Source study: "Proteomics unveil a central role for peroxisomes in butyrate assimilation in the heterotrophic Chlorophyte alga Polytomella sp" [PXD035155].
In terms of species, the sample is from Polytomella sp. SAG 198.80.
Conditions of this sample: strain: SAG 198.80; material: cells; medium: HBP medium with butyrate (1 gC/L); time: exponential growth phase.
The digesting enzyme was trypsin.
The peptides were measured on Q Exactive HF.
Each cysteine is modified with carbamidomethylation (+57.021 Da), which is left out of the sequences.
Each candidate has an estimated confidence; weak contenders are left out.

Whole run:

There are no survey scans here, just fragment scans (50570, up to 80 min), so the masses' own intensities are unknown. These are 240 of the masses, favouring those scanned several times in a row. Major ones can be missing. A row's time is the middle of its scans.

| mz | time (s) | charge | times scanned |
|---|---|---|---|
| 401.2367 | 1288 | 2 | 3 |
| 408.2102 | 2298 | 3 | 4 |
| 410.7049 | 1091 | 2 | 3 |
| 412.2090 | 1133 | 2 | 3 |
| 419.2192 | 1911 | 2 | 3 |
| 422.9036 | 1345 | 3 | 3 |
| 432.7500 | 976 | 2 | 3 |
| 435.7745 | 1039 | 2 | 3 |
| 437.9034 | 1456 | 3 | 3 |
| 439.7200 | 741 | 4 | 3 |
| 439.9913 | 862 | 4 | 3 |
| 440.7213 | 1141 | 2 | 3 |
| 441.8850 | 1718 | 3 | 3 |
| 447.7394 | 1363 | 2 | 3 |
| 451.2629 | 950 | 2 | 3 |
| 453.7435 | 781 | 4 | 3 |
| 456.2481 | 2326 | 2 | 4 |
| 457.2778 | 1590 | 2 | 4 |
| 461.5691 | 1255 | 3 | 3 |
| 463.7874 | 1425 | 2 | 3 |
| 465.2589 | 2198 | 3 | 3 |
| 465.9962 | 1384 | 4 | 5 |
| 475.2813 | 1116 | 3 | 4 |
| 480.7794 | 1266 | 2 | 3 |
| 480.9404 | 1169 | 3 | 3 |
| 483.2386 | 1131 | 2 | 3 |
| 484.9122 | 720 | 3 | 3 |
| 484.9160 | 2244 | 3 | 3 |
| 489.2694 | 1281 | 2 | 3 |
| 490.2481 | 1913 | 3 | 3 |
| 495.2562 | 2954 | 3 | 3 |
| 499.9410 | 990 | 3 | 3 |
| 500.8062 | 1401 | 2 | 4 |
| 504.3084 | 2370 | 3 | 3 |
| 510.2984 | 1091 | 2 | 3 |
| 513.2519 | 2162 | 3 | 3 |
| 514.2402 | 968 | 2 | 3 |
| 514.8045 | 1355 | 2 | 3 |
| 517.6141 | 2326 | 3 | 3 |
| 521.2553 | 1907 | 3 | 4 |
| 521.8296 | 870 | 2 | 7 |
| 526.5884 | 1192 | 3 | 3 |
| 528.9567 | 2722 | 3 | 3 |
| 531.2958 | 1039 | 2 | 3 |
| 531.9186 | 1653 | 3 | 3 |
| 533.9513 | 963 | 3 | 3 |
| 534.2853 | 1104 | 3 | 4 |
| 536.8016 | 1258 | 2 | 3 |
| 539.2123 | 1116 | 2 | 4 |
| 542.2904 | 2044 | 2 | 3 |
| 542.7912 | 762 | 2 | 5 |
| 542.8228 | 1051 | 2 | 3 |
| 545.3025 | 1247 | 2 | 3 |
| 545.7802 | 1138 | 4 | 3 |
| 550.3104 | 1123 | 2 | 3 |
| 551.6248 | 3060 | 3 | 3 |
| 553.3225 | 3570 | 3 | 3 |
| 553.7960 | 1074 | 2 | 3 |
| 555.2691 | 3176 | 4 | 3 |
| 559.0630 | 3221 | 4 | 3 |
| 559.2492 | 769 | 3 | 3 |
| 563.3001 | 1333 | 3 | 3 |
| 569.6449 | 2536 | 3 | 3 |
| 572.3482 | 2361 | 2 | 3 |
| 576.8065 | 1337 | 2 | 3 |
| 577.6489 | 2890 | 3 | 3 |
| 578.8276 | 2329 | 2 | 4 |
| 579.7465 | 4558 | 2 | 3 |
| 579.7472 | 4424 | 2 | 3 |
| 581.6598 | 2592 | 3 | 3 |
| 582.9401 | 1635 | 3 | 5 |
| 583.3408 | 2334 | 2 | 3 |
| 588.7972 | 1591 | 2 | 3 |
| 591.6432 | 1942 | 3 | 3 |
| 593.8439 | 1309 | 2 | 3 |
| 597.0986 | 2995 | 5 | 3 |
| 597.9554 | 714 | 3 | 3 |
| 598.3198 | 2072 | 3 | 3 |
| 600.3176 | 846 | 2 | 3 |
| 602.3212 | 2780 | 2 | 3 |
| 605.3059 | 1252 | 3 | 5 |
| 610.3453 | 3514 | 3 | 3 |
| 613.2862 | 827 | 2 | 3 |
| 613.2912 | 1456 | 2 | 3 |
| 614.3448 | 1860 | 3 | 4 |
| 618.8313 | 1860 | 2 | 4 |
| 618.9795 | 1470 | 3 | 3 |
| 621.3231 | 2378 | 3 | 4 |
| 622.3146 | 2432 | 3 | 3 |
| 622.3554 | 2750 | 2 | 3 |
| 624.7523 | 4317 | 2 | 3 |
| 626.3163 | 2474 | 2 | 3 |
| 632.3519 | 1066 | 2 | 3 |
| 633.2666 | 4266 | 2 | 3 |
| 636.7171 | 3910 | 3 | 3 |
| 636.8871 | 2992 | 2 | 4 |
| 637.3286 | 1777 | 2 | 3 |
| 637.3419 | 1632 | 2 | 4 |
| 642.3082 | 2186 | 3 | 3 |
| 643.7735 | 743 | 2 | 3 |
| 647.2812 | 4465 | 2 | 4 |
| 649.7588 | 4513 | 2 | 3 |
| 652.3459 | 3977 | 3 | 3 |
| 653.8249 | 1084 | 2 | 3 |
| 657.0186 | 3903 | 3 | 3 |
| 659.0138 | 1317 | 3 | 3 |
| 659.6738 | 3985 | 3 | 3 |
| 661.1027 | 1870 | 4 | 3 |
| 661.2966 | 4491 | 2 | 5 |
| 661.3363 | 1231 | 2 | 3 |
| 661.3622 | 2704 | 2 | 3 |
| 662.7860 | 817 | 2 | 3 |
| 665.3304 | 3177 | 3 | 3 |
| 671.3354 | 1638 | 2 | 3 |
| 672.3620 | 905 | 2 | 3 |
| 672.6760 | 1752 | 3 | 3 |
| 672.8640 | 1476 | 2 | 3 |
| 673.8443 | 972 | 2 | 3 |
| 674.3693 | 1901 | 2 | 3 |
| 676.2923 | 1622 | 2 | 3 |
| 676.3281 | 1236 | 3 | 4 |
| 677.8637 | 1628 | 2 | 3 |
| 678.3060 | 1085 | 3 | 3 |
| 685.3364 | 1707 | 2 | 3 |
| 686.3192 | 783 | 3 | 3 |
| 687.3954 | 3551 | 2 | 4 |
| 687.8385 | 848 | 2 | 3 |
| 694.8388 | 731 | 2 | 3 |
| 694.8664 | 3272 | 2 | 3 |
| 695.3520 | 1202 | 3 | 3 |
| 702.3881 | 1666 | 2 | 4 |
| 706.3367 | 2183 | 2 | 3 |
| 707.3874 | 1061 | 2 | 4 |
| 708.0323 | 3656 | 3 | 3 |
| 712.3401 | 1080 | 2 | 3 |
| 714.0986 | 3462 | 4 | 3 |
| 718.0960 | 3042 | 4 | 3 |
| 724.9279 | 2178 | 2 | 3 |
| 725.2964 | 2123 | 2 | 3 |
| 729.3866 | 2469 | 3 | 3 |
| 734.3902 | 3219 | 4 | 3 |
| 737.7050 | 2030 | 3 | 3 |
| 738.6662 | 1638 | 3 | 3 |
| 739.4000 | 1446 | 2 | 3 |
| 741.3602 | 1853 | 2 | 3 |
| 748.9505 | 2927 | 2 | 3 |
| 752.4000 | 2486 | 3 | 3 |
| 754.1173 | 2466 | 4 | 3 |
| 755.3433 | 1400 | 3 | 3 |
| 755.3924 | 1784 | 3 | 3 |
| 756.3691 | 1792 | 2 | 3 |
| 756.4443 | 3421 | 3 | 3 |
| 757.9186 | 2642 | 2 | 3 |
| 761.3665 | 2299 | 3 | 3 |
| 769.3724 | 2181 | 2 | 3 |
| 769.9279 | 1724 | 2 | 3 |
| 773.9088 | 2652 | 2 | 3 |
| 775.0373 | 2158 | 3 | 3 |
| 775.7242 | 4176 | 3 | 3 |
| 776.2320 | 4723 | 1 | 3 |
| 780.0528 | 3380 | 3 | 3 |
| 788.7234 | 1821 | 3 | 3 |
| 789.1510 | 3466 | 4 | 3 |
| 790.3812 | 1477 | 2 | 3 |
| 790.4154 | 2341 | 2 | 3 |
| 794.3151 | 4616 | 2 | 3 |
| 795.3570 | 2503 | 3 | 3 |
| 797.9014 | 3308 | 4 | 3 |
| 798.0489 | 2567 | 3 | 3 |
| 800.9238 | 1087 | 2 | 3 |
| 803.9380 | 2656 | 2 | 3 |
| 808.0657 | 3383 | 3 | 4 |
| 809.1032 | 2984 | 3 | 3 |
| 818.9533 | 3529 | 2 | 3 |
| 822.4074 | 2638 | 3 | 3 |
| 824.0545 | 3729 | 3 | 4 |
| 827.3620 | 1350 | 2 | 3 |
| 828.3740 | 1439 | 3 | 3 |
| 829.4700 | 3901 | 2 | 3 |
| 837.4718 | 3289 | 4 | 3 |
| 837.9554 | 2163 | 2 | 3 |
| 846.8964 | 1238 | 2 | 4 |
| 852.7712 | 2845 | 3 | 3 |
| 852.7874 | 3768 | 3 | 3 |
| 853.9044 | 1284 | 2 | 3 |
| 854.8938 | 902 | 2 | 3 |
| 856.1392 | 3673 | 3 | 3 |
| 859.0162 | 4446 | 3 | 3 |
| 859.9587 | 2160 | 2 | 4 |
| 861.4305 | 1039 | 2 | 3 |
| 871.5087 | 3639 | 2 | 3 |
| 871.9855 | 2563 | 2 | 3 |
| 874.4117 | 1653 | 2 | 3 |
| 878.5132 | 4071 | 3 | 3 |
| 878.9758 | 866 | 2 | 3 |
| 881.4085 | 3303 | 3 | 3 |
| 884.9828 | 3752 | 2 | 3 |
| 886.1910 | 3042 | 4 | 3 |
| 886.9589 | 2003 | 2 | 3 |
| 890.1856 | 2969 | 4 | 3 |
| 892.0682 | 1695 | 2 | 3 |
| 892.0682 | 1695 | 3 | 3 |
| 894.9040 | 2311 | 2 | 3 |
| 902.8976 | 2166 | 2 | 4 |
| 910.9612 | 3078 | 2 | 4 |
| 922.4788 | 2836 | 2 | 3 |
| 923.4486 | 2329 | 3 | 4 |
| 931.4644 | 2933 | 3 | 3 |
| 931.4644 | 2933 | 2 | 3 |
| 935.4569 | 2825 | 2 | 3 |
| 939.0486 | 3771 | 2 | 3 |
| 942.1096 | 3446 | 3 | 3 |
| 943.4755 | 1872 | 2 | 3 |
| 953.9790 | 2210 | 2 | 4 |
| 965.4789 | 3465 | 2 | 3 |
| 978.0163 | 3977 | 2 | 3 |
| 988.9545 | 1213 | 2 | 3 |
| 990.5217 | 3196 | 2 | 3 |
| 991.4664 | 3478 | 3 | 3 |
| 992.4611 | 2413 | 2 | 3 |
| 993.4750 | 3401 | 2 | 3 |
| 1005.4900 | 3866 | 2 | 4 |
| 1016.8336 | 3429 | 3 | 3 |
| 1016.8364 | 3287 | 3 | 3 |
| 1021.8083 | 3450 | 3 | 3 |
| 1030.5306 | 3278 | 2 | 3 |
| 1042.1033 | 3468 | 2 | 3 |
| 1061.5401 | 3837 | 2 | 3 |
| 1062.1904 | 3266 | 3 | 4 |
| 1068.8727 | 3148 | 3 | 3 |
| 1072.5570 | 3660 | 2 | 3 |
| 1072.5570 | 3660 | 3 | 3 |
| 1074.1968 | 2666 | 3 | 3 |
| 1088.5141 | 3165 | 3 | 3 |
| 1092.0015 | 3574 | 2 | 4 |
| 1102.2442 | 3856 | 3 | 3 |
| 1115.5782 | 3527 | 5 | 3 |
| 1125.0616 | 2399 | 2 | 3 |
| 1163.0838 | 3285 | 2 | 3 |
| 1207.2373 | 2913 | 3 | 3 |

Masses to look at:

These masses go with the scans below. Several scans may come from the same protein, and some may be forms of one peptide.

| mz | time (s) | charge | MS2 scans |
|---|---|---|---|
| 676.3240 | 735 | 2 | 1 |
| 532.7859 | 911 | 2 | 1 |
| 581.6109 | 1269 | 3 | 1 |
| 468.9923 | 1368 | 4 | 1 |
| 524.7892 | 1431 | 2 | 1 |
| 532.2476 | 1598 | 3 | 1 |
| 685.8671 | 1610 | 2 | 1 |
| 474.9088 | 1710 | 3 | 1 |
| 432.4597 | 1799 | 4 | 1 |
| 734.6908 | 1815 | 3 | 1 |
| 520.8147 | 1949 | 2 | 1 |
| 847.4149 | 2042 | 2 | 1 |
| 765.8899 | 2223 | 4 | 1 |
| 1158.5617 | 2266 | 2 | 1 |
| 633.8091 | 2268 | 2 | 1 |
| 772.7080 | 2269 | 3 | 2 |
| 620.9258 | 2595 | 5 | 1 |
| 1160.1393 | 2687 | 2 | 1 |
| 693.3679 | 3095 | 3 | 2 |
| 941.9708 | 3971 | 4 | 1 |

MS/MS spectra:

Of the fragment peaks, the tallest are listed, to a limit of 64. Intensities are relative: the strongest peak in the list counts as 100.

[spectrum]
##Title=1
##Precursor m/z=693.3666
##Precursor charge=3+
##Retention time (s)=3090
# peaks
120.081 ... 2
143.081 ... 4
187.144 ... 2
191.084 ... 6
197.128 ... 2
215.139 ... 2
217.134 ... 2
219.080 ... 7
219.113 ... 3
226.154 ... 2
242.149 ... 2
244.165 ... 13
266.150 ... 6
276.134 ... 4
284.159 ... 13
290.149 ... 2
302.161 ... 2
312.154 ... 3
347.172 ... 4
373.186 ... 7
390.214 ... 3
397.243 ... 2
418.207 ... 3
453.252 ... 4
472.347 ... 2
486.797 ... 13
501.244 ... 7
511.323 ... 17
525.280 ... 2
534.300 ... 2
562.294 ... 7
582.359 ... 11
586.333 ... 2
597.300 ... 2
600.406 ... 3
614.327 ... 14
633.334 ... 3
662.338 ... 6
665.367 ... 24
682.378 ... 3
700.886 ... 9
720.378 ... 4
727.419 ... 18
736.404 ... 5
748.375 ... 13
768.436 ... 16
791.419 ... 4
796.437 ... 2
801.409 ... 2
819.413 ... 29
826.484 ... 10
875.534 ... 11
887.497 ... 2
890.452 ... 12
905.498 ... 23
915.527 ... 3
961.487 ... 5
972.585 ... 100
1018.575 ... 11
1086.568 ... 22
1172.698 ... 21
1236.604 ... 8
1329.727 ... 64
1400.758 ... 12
First choice: SMIGAFAAPDVIHWAPGLPK
Estimated confidence: firm, 99%
Source protein: acetate--CoA ligase (PPAR00522_LOCUS4459, A0A7S0UP38, Polytomella parva)
Ions assigned: 120.081 = Imm-F; 191.084 = a2; 219.080 = b2; 226.154 = y2-H2O; 242.149 = int IGA; 244.165 = y2; 276.134 = int GAF; 290.149 = int AFA; 312.154 = int PDV; 347.172 = int GAFA; 373.186 = int MIGA; 397.243 = y4-NH3; 453.252 = y8^2+; 511.323 = y5; 562.294 = int PDVIH; 582.359 = y6; 665.367 = y12^2+; 700.886 = y13^2+; 736.404 = y14^2+; 748.375 = int PDVIHW; 768.436 = y7; 905.498 = y8; 1018.575 = y9; 1329.727 = y12; 1400.758 = y13

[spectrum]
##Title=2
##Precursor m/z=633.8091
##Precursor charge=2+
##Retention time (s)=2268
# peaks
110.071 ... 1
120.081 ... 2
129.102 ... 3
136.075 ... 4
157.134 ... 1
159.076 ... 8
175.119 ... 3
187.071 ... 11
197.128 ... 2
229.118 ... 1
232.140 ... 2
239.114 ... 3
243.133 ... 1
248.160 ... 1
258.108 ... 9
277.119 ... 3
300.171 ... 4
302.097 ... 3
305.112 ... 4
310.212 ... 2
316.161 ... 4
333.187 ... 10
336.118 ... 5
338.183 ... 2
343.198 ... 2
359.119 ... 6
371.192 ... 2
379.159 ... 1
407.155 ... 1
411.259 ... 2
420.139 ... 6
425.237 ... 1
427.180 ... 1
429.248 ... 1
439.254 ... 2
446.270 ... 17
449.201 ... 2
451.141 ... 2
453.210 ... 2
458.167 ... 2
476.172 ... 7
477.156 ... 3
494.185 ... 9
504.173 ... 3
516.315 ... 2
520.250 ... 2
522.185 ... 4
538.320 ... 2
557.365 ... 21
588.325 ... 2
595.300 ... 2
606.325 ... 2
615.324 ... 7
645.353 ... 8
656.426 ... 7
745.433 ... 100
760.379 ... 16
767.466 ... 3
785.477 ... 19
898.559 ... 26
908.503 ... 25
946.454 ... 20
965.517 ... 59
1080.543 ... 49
First choice: DADGYIWITGR
Estimated confidence: firm, 99%
Source protein: acetate--CoA ligase (PPAR00522_LOCUS4459, A0A7S0UP38, Polytomella parva)
Ions assigned: 136.075 = Imm-Y; 159.076 = a2; 175.119 = y1; 187.071 = b2; 232.140 = y2; 300.171 = int IW; 302.097 = b3; 316.161 = y3-NH3; 333.187 = y3; 336.118 = int DGY; 359.119 = b4; 407.155 = int ADGY; 429.248 = y4-NH3; 446.270 = y4; 449.201 = int DGYI; 494.185 = a5; 504.173 = b5-H2O; 520.250 = int GYIW; 522.185 = b5; 615.324 = y5-NH3; 745.433 = y6; 908.503 = y7; 965.517 = y8; 1080.543 = y9

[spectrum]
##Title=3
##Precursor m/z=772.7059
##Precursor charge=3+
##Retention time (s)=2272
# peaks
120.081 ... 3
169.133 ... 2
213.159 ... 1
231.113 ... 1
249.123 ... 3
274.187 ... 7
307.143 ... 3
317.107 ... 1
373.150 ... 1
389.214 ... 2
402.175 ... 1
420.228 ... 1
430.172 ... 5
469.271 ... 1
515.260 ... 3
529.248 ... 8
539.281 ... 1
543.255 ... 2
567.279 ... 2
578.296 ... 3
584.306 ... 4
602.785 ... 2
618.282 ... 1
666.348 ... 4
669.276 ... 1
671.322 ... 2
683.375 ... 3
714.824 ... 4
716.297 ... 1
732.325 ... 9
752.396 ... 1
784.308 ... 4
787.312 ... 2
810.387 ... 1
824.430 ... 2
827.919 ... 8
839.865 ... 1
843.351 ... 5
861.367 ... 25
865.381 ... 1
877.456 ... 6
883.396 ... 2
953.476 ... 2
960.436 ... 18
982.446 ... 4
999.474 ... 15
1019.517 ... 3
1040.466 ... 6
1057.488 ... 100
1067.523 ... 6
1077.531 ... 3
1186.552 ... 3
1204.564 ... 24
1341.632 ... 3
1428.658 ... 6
First choice: VLANADVSNDLFPVENNDDVR
Estimated confidence: firm, 99%
Source protein: Glutamine amidotransferase type-2 domain-containing protein (PPAR00522_LOCUS19650, A0A7S0VRE8, Polytomella parva)
Ions assigned: 120.081 = Imm-F; 213.159 = b2; 274.187 = y2; 317.107 = int SND; 389.214 = y3; 529.248 = y9^2+; 567.279 = b6-NH3; 584.306 = b6; 602.785 = y10^2+; 618.282 = y5; 666.348 = b7-NH3; 683.375 = b7; 732.325 = y6; 752.396 = b8-H2O; 843.351 = y7-H2O; 861.367 = y7; 960.436 = y8; 982.446 = b10-NH3; 999.474 = b10; 1040.466 = y9-NH3; 1057.488 = y9; 1186.552 = y10-H2O; 1204.564 = y10

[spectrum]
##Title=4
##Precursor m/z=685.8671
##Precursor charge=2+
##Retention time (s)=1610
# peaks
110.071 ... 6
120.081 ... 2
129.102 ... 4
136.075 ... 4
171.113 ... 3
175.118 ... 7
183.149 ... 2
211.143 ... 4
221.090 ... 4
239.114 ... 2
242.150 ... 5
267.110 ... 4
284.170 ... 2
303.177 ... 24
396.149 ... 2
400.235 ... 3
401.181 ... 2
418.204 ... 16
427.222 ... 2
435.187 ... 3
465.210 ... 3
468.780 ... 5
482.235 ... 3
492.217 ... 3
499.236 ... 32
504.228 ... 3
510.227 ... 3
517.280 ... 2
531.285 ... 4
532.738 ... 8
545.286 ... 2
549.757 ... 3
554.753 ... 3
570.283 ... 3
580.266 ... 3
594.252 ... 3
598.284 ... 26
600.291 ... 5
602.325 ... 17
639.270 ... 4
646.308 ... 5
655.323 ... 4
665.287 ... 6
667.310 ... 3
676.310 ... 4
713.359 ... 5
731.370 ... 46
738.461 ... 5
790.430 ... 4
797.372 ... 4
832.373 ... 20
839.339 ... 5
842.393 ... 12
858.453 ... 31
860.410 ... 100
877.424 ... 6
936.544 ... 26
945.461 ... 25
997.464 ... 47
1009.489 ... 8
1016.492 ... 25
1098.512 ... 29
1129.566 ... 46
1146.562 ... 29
First choice: IQIALGEAEEAAR
Estimated confidence: fair, 80%
Source protein: Uncharacterized protein (PPAR00522_LOCUS12397, A0A7S0V0L7, Polytomella parva), if the peptide is right
Ions assigned: 175.118 = y1; 242.150 = b2; 646.308 = y6; 832.373 = y8; 945.461 = y9; 1016.492 = y10; 1129.566 = y11

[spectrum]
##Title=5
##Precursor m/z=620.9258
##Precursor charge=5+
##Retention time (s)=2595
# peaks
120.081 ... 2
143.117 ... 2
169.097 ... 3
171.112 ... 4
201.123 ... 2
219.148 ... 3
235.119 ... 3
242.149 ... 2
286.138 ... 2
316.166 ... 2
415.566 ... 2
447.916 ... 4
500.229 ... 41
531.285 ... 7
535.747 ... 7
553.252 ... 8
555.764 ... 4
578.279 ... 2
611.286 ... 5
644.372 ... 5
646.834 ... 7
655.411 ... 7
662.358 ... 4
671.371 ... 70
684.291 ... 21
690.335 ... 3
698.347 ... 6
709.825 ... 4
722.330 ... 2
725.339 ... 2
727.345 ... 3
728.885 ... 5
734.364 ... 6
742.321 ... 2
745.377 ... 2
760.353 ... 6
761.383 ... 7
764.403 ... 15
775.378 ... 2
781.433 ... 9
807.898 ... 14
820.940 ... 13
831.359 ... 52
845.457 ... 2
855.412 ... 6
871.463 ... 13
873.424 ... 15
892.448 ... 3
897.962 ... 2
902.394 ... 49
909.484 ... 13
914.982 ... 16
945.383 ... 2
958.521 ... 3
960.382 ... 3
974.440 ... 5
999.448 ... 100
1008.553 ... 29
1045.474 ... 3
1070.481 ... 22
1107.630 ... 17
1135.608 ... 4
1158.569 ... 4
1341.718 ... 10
First choice: IASKEESQLGDISTLADPHVVQHLIENR with an M+1 precursor
Estimated confidence: firm, 99%
Source protein: acetate--CoA ligase (PPAR00522_LOCUS4459, A0A7S0UP38, Polytomella parva)
Ions assigned: 286.138 = int LGD; 415.566 = y10^3+; 447.916 = y11^3+; 531.285 = y4; 644.372 = y5; 662.358 = y11-H2O^2+; 671.371 = y11^2+; 728.885 = y12^2+; 745.377 = b7; 764.403 = y13^2+; 781.433 = y6; 820.940 = y14^2+; 855.412 = b8-H2O; 871.463 = y15^2+; 873.424 = b8; 892.448 = y7-NH3; 909.484 = y7; 914.982 = y16^2+; 1008.553 = y8; 1107.630 = y9; 1158.569 = b11; 1341.718 = y11

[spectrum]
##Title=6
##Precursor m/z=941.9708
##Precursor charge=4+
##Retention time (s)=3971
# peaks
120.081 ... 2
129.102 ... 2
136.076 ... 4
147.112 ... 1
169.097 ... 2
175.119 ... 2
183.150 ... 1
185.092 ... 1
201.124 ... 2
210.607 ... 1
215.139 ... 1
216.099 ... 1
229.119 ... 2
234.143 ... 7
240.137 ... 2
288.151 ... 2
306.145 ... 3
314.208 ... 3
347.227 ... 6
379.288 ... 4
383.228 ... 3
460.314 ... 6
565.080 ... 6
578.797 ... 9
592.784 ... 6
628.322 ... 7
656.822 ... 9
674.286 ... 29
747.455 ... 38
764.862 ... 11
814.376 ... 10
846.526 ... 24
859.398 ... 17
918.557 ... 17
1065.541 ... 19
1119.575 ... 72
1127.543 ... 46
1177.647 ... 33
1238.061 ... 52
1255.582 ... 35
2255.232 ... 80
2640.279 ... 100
First choice: no confident match

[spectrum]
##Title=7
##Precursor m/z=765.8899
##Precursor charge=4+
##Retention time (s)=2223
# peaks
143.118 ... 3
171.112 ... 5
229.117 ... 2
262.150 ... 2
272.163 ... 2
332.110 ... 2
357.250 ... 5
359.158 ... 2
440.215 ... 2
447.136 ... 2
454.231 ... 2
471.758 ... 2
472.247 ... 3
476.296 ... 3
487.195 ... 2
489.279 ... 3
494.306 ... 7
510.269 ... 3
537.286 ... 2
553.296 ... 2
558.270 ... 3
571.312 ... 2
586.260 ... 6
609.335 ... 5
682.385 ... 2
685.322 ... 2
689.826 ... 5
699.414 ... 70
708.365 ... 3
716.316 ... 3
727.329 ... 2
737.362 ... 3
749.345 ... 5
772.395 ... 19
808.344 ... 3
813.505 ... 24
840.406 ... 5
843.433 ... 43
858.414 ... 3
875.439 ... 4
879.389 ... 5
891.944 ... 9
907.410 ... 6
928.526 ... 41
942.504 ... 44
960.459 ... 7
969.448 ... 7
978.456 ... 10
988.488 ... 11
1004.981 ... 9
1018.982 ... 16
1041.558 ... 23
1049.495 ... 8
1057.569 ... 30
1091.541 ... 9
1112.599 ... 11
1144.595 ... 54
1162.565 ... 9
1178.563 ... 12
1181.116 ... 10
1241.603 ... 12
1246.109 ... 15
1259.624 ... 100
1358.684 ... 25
First choice: IGTAEVESALVAHPQCAE[+14.0157]AAVVAYDHPIK
Estimated confidence: fair, 80%
Source protein: acetate--CoA ligase (PPAR00522_LOCUS4459, A0A7S0UP38, Polytomella parva), if the peptide is right
Ions assigned: 143.118 = a2; 171.112 = b2; 272.163 = b3; 357.250 = y3; 359.158 = int GTAE; 454.231 = b5-H2O; 471.758 = y8^2+; 472.247 = b5; 476.296 = y4-H2O; 487.195 = int AYDH; 494.306 = y4; 553.296 = b6-H2O; 571.312 = b6; 609.335 = y5; 772.395 = y6; 840.406 = b9-H2O; 843.433 = y7; 858.414 = b9; 891.944 = y16^2+; 942.504 = y8; 960.459 = y17^2+; 1041.558 = y9; 1112.599 = y10; 1181.116 = y22^2+

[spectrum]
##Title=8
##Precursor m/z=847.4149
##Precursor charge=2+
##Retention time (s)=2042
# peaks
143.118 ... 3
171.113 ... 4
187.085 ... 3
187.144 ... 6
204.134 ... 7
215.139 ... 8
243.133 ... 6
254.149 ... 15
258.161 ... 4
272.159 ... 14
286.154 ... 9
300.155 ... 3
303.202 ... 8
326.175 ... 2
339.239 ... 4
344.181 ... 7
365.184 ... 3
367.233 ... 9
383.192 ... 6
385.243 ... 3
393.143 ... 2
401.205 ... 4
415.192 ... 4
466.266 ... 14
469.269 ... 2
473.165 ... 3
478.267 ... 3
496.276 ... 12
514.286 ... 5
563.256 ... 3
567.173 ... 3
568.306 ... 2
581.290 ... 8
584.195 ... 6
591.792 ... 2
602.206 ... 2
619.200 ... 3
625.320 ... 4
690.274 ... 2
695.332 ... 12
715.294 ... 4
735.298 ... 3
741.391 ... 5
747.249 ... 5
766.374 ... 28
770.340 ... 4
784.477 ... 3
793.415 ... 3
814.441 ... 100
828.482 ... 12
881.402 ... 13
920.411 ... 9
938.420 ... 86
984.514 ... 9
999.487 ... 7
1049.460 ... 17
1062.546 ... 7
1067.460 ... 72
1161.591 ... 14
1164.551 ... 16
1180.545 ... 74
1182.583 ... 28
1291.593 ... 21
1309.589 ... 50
First choice: GITIELEGDANDYVGK
Estimated confidence: firm, 99%
Source protein: Glutamine amidotransferase type-2 domain-containing protein (PPAR00522_LOCUS19650, A0A7S0VRE8, Polytomella parva)
Ions assigned: 143.118 = a2; 171.113 = b2; 187.144 = int IT-CO; 204.134 = y2; 215.139 = int IT; 243.133 = int IE; 254.149 = b3-H2O; 272.159 = b3; 300.155 = int LEG; 303.202 = y3; 344.181 = int TIE; 367.233 = b4-H2O; 385.243 = b4; 393.143 = int NDY; 466.266 = y4; 496.276 = b5-H2O; 514.286 = b5; 581.290 = y5; 695.332 = y6; 766.374 = y7; 881.402 = y8; 920.411 = y9-H2O; 938.420 = y9; 1049.460 = y10-H2O; 1067.460 = y10; 1180.545 = y11; 1309.589 = y12

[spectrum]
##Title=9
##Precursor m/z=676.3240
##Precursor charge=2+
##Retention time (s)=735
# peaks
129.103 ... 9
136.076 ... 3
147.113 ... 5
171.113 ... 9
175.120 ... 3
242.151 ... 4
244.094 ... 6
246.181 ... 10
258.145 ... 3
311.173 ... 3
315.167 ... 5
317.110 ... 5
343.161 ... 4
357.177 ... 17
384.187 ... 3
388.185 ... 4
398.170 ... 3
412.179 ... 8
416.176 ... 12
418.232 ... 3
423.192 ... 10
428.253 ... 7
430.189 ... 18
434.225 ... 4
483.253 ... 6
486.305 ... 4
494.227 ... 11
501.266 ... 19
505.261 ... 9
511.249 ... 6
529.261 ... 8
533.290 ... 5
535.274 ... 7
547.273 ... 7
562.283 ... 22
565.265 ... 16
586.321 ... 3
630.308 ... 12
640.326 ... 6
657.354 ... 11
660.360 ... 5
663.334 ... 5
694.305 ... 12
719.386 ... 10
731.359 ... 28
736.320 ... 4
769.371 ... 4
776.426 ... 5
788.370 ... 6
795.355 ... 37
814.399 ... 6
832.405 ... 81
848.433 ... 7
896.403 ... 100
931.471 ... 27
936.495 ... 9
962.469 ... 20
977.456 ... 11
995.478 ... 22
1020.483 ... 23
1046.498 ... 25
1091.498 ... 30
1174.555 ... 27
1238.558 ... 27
First choice: LAM[+15.9949]DELQTASEK
Estimated confidence: good, 90%
Source protein: Tetratricopeptide repeat protein 21B (PPAR00522_LOCUS21948, A0A7S0VL94, Polytomella parva)
Ions assigned: 129.103 = y1-H2O; 147.113 = y1; 258.145 = y2-H2O; 434.225 = y4; 535.274 = y5; 663.334 = y6; 1020.483 = y9; 1174.555 = y11-CH4SO; 1238.558 = y11

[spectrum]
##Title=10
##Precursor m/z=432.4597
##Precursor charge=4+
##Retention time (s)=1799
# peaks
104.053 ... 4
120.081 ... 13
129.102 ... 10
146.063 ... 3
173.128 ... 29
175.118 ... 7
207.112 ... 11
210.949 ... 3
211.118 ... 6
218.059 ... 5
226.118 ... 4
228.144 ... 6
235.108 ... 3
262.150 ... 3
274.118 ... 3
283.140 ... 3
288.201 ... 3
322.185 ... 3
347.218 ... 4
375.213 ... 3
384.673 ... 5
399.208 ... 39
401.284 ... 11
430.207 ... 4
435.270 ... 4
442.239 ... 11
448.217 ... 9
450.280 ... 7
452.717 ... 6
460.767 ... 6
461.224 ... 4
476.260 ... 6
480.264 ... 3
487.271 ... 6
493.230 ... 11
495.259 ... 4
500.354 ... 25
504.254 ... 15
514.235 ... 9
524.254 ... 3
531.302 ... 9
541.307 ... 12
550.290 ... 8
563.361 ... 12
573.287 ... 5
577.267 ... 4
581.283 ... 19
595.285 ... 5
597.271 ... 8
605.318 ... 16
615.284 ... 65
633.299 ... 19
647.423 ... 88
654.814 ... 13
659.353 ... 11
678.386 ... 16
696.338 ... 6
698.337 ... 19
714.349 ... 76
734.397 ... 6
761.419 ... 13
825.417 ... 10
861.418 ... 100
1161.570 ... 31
First choice: SLMSFGDKFVTDHSR
Estimated confidence: firm, 99%
Source protein: acetate--CoA ligase (PPAR00522_LOCUS4459, A0A7S0UP38, Polytomella parva)
Ions assigned: 104.053 = Imm-M; 120.081 = Imm-F; 173.128 = a2; 175.118 = y1; 207.112 = int SF-CO; 235.108 = int SF; 262.150 = y2; 399.208 = y3; 448.217 = int FGDK; 495.259 = y8^2+; 514.235 = y4; 581.283 = y10^2+; 597.271 = y5-H2O; 615.284 = y5; 654.814 = y11^2+; 696.338 = y6-H2O; 698.337 = y12^2+; 714.349 = y6; 861.418 = y7; 1161.570 = y10

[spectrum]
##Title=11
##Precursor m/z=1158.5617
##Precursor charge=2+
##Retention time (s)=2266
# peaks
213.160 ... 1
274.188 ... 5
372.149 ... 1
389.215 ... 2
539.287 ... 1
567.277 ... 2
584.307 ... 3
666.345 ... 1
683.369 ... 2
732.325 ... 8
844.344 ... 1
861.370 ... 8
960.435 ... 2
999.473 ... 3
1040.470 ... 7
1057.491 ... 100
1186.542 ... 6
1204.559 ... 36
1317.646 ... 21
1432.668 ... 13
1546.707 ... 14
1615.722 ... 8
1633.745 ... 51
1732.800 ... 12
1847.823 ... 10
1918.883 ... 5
The same neutral mass as scan 3, at another charge and at about the same time. The peaks in common include that scan's b10, y2, y3, y6, y7, y8, y9 and y10.
First choice: VLANADVSNDLFPVENNDDVR
Estimated confidence: firm, 99%
Source protein: Glutamine amidotransferase type-2 domain-containing protein (PPAR00522_LOCUS19650, A0A7S0VRE8, Polytomella parva)
Ions assigned: 213.160 = b2; 274.188 = y2; 372.149 = int ANAD; 389.215 = y3; 567.277 = b6-NH3; 584.307 = b6; 666.345 = b7-NH3; 683.369 = b7; 732.325 = y6; 844.344 = y7-NH3; 861.370 = y7; 960.435 = y8; 999.473 = b10; 1040.470 = y9-NH3; 1057.491 = y9; 1186.542 = y10-H2O; 1204.559 = y10; 1317.646 = y11; 1432.668 = y12; 1546.707 = y13; 1615.722 = y14-H2O; 1633.745 = y14; 1732.800 = y15; 1847.823 = y16; 1918.883 = y17

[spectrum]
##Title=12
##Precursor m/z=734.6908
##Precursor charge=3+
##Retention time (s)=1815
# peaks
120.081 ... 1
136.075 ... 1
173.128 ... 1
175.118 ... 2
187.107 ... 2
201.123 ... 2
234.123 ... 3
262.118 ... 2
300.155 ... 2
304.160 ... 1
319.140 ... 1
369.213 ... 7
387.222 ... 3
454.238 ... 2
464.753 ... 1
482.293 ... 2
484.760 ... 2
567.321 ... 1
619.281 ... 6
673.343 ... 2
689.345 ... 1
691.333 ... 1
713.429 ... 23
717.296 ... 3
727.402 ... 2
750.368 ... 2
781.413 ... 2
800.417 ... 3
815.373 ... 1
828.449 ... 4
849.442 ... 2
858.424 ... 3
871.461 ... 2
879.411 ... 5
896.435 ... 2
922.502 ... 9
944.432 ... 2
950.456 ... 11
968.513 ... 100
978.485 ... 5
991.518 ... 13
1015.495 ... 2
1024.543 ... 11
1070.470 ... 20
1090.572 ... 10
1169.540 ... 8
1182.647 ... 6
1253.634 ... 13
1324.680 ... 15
First choice: NFGAGMSGGVAYVYDPNNKLK
Estimated confidence: good, 90%
Source protein: Glutamine amidotransferase type-2 domain-containing protein (PPAR00522_LOCUS19650, A0A7S0VRE8, Polytomella parva)
Ions assigned: 120.081 = Imm-F; 136.075 = Imm-Y; 234.123 = a2; 262.118 = b2; 319.140 = b3; 454.238 = int PNNK; 567.321 = int PNNKL; 713.429 = y6; 828.449 = y7; 991.518 = y8; 1090.572 = y9; 1253.634 = y10; 1324.680 = y11

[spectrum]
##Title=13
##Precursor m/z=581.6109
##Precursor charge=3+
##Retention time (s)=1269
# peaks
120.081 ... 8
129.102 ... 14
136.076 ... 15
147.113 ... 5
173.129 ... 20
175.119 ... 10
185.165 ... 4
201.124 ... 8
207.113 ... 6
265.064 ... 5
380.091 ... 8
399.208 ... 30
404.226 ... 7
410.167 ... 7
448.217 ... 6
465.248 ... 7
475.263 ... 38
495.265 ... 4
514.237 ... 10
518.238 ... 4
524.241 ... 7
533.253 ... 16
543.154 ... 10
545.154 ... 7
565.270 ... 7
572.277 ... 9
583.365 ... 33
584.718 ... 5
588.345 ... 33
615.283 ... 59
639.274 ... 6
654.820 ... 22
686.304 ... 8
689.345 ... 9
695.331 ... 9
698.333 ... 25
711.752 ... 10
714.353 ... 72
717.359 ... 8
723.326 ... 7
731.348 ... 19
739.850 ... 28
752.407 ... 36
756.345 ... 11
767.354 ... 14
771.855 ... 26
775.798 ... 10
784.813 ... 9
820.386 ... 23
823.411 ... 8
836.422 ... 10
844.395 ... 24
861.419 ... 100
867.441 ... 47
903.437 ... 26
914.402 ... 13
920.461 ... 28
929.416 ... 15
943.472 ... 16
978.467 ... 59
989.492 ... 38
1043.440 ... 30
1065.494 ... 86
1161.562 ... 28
Compared with scan 10, the neutral mass is about 16.00 Da heavier. The peaks in common include that scan's y4, y5, y6, y7, y8^2+, y10, y11^2+ and y12^2+.
First choice: SLM[+15.9949]SFGDKFVTDHSR
Estimated confidence: firm, 99%
Source protein: acetate--CoA ligase (PPAR00522_LOCUS4459, A0A7S0UP38, Polytomella parva)
Ions assigned: 120.081 = Imm-F; 173.129 = a2; 175.119 = y1; 201.124 = b2; 399.208 = y3; 448.217 = int FGDK; 495.265 = y8^2+; 514.237 = y4; 572.277 = y10-H2O^2+; 615.283 = y5; 639.274 = b6; 654.820 = y11^2+; 698.333 = y12^2+; 714.353 = y6; 739.850 = y13-CH4SO^2+; 771.855 = y13^2+; 844.395 = y7-NH3; 861.419 = y7; 1161.562 = y10

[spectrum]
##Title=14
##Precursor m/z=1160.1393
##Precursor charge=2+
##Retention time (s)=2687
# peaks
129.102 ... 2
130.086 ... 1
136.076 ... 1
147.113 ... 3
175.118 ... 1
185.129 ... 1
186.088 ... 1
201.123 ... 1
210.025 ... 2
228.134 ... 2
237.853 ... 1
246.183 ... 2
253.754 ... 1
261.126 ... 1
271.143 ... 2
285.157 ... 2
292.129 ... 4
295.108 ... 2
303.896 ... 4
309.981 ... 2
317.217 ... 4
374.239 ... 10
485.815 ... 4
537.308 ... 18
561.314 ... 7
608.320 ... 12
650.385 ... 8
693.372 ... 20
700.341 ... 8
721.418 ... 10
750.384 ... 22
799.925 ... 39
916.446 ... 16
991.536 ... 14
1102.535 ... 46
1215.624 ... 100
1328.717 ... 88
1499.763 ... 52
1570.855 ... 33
First choice: VSAFRPEESVIIGNVALYGAVK
Estimated confidence: firm, 99%
Source protein: Glutamine amidotransferase type-2 domain-containing protein (PPAR00522_LOCUS19650, A0A7S0VRE8, Polytomella parva)
Ions assigned: 129.102 = y1-H2O; 130.086 = y1-NH3; 136.076 = Imm-Y; 147.113 = y1; 185.129 = int AL; 228.134 = int GAV; 246.183 = y2; 285.157 = int IGN; 292.129 = int YGA; 317.217 = y3; 374.239 = y4; 537.308 = y5; 561.314 = b5; 608.320 = b11^2+; 650.385 = y6; 693.372 = b13^2+; 721.418 = y7; 750.384 = b14^2+; 799.925 = b15^2+; 916.446 = b8; 1102.535 = b10; 1215.624 = b11; 1328.717 = b12; 1499.763 = b14

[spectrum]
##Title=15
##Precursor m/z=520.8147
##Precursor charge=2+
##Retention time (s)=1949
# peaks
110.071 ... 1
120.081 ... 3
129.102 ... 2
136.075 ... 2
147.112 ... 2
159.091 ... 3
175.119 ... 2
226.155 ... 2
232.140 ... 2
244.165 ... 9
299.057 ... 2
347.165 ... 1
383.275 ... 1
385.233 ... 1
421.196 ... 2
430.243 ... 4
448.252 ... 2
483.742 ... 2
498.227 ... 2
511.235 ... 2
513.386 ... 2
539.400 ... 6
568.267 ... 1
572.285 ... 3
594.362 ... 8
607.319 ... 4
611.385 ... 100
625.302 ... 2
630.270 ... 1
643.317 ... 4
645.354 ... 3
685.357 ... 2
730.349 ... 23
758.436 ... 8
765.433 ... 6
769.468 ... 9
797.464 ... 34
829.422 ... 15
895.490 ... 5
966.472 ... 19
First choice: RLLLDWPK
Estimated confidence: good, 95%
Source protein: Glutamine amidotransferase type-2 domain-containing protein (PPAR00522_LOCUS19650, A0A7S0VRE8, Polytomella parva)
Ions assigned: 129.102 = y1-H2O; 147.112 = y1; 159.091 = Imm-W; 226.155 = y2-H2O; 244.165 = y2; 383.275 = b3; 430.243 = y3; 594.362 = b5-NH3; 611.385 = b5; 769.468 = a6; 797.464 = b6
Likely co-fragmented peptide: TPNPWHVSFSYAR/3 at m/z 521.26, with 175.119 = y1; 643.317 = y5; 730.349 = y6; 829.422 = y7; 966.472 = y8

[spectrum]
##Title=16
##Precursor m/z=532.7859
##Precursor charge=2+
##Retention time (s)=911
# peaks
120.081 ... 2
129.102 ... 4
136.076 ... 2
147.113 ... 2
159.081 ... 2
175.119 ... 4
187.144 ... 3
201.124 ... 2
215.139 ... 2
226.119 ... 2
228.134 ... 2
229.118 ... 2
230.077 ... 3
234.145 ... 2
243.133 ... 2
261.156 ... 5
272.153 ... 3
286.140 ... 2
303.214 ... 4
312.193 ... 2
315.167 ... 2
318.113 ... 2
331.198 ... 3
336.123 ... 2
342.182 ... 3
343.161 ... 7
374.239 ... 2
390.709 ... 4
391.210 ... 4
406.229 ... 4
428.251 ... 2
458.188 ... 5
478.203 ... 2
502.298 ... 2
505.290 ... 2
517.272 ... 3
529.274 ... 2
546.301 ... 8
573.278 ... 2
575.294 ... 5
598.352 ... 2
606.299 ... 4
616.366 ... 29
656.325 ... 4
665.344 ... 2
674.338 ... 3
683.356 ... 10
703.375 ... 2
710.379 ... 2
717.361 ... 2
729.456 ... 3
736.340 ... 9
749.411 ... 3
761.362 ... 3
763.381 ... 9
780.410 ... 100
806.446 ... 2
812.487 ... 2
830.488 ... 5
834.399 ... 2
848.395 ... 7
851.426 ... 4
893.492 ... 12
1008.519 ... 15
First choice: SM[+15.9949]TLPLTASK
Estimated confidence: firm, 99%
Source protein: Glutamine amidotransferase type-2 domain-containing protein (PPAR00522_LOCUS19650, A0A7S0VRE8, Polytomella parva)
Ions assigned: 129.102 = y1-H2O; 147.113 = y1; 234.145 = y2; 318.113 = b3-H2O; 336.123 = b3; 406.229 = y4; 598.352 = y6-H2O; 616.366 = y6; 729.456 = y7; 812.487 = y8-H2O

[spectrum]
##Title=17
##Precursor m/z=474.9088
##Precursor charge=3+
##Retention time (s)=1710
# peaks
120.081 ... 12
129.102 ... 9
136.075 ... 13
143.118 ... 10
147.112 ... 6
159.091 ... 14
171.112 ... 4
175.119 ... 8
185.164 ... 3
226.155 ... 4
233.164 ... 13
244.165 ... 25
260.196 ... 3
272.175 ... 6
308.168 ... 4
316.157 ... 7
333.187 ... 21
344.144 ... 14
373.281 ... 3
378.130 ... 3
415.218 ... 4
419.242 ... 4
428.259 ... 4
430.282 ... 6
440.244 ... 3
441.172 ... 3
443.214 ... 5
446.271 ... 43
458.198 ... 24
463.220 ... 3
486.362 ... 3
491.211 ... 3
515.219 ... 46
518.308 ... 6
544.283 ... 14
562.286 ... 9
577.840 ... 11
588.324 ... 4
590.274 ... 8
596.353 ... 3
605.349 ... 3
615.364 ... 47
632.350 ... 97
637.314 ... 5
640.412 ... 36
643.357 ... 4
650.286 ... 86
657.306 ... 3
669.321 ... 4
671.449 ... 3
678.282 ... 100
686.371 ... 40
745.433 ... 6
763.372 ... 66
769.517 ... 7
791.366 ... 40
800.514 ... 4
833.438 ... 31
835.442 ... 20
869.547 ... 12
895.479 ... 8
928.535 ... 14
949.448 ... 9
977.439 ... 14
Against scan 2, the neutral mass is about 156.10 Da heavier. Recurring here: scan 2's y1, y3, y4 and y6. Shifted by that mass: that scan's b3 to 458.198 (b4 here), b4 to 515.219 (b5 here), b5 to 678.282 (b6 here).
First choice: RDADGYIWITGR
Estimated confidence: firm, 99%
Source protein: acetate--CoA ligase (PPAR00522_LOCUS4459, A0A7S0UP38, Polytomella parva)
Ions assigned: 136.075 = Imm-Y; 159.091 = Imm-W; 175.119 = y1; 308.168 = y5-NH3^2+; 316.157 = y3-NH3; 333.187 = y3; 428.259 = y4-H2O; 441.172 = b4-NH3; 446.271 = y4; 458.198 = b4; 515.219 = b5; 632.350 = y5; 650.286 = a6; 678.282 = b6; 745.433 = y6; 763.372 = a7; 791.366 = b7; 949.448 = a8; 977.439 = b8

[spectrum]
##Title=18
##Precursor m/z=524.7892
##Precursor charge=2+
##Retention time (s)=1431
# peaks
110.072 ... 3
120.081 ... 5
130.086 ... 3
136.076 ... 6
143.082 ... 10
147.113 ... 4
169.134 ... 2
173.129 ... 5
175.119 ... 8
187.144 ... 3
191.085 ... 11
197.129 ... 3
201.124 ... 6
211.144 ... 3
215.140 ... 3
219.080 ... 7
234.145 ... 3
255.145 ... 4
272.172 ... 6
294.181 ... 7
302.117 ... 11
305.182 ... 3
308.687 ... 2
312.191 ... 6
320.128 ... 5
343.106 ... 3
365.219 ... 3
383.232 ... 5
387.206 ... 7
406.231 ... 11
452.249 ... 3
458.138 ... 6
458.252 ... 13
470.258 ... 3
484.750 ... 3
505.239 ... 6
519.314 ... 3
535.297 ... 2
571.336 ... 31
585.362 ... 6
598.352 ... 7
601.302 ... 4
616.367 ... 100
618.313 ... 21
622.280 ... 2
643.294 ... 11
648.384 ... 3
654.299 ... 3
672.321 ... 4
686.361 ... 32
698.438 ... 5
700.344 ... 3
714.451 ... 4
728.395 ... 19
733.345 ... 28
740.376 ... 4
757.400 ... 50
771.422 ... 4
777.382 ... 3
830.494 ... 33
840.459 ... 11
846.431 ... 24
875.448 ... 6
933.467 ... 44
Compared with scan 16, the neutral mass is about 15.99 Da lighter. Shared peaks include scan 16's y1, y2, y4 and y6. Shifted by that mass: scan 16's b3 to 320.128.
First choice: SMTLPLTASK
Estimated confidence: firm, 99%
Source protein: Glutamine amidotransferase type-2 domain-containing protein (PPAR00522_LOCUS19650, A0A7S0VRE8, Polytomella parva)
Ions assigned: 130.086 = y1-NH3; 147.113 = y1; 191.085 = a2; 219.080 = b2; 234.145 = y2; 294.181 = int TLP-H2O; 302.117 = b3-H2O; 305.182 = y3; 308.687 = y6^2+; 312.191 = int TLP; 320.128 = b3; 383.232 = int PLTA; 406.231 = y4; 470.258 = int PLTAS; 519.314 = y5; 598.352 = y6-H2O; 616.367 = y6; 830.494 = y8

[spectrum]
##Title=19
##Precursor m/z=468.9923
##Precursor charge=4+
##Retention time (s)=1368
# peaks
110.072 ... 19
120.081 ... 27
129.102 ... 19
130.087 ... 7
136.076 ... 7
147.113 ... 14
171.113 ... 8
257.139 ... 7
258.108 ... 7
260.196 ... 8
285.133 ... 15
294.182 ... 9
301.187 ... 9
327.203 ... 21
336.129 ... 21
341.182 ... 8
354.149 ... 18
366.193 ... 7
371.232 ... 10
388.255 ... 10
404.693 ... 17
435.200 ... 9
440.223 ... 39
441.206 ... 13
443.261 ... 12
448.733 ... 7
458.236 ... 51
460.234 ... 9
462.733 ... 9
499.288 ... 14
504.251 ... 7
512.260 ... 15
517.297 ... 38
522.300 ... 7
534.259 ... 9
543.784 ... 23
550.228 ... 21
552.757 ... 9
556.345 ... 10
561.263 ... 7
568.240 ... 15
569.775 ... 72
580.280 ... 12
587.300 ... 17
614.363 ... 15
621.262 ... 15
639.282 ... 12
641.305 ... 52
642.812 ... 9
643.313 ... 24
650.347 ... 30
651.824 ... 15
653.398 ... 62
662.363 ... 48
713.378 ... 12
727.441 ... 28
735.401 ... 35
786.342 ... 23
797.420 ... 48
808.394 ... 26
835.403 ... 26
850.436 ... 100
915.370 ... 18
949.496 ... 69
First choice: KQNSIESHVDAFEQLK
Estimated confidence: firm, 99%
Source protein: Glutamine amidotransferase type-2 domain-containing protein (PPAR00522_LOCUS19650, A0A7S0VRE8, Polytomella parva)
Ions assigned: 110.072 = Imm-H; 120.081 = b2-H2O^2+; 129.102 = y1-H2O; 130.087 = y1-NH3; 147.113 = y1; 258.108 = int EQ; 260.196 = y2; 371.232 = y3-NH3; 388.255 = y3; 440.223 = b4-H2O; 441.206 = b4-NH3; 458.236 = b4; 462.733 = b8^2+; 499.288 = y4-H2O; 512.260 = b9^2+; 517.297 = y4; 543.784 = y9^2+; 561.263 = b10-NH3^2+; 569.775 = b10^2+; 587.300 = y10^2+; 642.812 = y11-H2O^2+; 643.313 = y11-NH3^2+; 651.824 = y11^2+; 735.401 = y6; 850.436 = y7; 949.496 = y8

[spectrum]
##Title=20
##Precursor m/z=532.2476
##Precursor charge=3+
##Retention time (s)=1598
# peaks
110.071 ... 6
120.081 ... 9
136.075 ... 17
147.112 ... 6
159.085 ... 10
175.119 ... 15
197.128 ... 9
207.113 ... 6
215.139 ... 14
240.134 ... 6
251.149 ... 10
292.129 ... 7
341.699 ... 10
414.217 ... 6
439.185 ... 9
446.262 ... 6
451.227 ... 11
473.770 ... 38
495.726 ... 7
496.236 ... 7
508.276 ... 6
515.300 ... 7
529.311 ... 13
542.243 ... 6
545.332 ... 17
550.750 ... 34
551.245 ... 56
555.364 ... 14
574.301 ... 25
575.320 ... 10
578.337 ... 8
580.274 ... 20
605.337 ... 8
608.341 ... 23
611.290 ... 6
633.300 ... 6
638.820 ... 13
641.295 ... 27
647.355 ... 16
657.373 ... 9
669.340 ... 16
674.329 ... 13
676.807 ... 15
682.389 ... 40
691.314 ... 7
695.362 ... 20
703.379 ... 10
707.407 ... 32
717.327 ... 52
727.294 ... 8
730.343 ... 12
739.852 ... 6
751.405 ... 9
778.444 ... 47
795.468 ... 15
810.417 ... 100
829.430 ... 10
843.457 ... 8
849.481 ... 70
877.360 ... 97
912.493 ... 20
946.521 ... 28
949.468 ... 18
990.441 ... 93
First choice: unknown

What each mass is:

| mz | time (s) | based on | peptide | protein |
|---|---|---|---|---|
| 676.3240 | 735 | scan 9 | LAM[+15.9949]DELQTASEK | Tetratricopeptide repeat protein 21B (A0A7S0VL94) |
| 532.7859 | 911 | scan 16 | SM[+15.9949]TLPLTASK | Glutamine amidotransferase type-2 domain-containing protein (A0A7S0VRE8) |
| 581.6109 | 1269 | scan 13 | SLM[+15.9949]SFGDKFVTDHSR | acetate--CoA ligase (A0A7S0UP38) |
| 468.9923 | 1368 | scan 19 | KQNSIESHVDAFEQLK | Glutamine amidotransferase type-2 domain-containing protein (A0A7S0VRE8) |
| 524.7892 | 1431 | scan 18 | SMTLPLTASK | Glutamine amidotransferase type-2 domain-containing protein (A0A7S0VRE8) |
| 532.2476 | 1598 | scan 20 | unassigned | - |
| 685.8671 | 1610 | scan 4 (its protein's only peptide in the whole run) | IQIALGEAEEAAR (uncertain) | Uncharacterized protein (A0A7S0V0L7), if the peptide is right (rests on one peptide) |
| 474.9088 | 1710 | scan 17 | RDADGYIWITGR | acetate--CoA ligase (A0A7S0UP38) |
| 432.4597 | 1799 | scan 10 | SLMSFGDKFVTDHSR | acetate--CoA ligase (A0A7S0UP38) |
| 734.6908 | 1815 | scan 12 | NFGAGMSGGVAYVYDPNNKLK | Glutamine amidotransferase type-2 domain-containing protein (A0A7S0VRE8) |
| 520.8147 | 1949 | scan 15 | RLLLDWPK | Glutamine amidotransferase type-2 domain-containing protein (A0A7S0VRE8) |
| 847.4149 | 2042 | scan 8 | GITIELEGDANDYVGK | Glutamine amidotransferase type-2 domain-containing protein (A0A7S0VRE8) |
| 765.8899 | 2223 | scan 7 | IGTAEVESALVAHPQCAE[+14.0157]AAVVAYDHPIK (uncertain) | acetate--CoA ligase (A0A7S0UP38), if the peptide is right |
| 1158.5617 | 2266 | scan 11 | VLANADVSNDLFPVENNDDVR | Glutamine amidotransferase type-2 domain-containing protein (A0A7S0VRE8) |
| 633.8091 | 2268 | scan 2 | DADGYIWITGR | acetate--CoA ligase (A0A7S0UP38) |
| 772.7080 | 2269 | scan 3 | VLANADVSNDLFPVENNDDVR | Glutamine amidotransferase type-2 domain-containing protein (A0A7S0VRE8) |
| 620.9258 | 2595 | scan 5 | IASKEESQLGDISTLADPHVVQHLIENR with an M+1 precursor | acetate--CoA ligase (A0A7S0UP38) |
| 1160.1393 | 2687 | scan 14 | VSAFRPEESVIIGNVALYGAVK | Glutamine amidotransferase type-2 domain-containing protein (A0A7S0VRE8) |
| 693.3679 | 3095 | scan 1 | SMIGAFAAPDVIHWAPGLPK | acetate--CoA ligase (A0A7S0UP38) |
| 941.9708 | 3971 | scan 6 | unassigned | - |

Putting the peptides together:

- Scans 1, 2, 5, 10, 13 and 17: 5 peptides of acetate--CoA ligase (PPAR00522_LOCUS4459, A0A7S0UP38, Polytomella parva). These scans cover residues 9-23, 151-162, 232-251 and 265-292 of its 294 residues. Scan 7 may belong here too.
- Scans 3, 8, 11, 12, 14, 15, 16, 18 and 19: 7 peptides of Glutamine amidotransferase type-2 domain-containing protein (PPAR00522_LOCUS19650, A0A7S0VRE8, Polytomella parva). These scans cover residues 1430-1445, 1459-1480, 1529-1570, 1590-1597, 1637-1652 and 1667-1676 of its 1701 residues.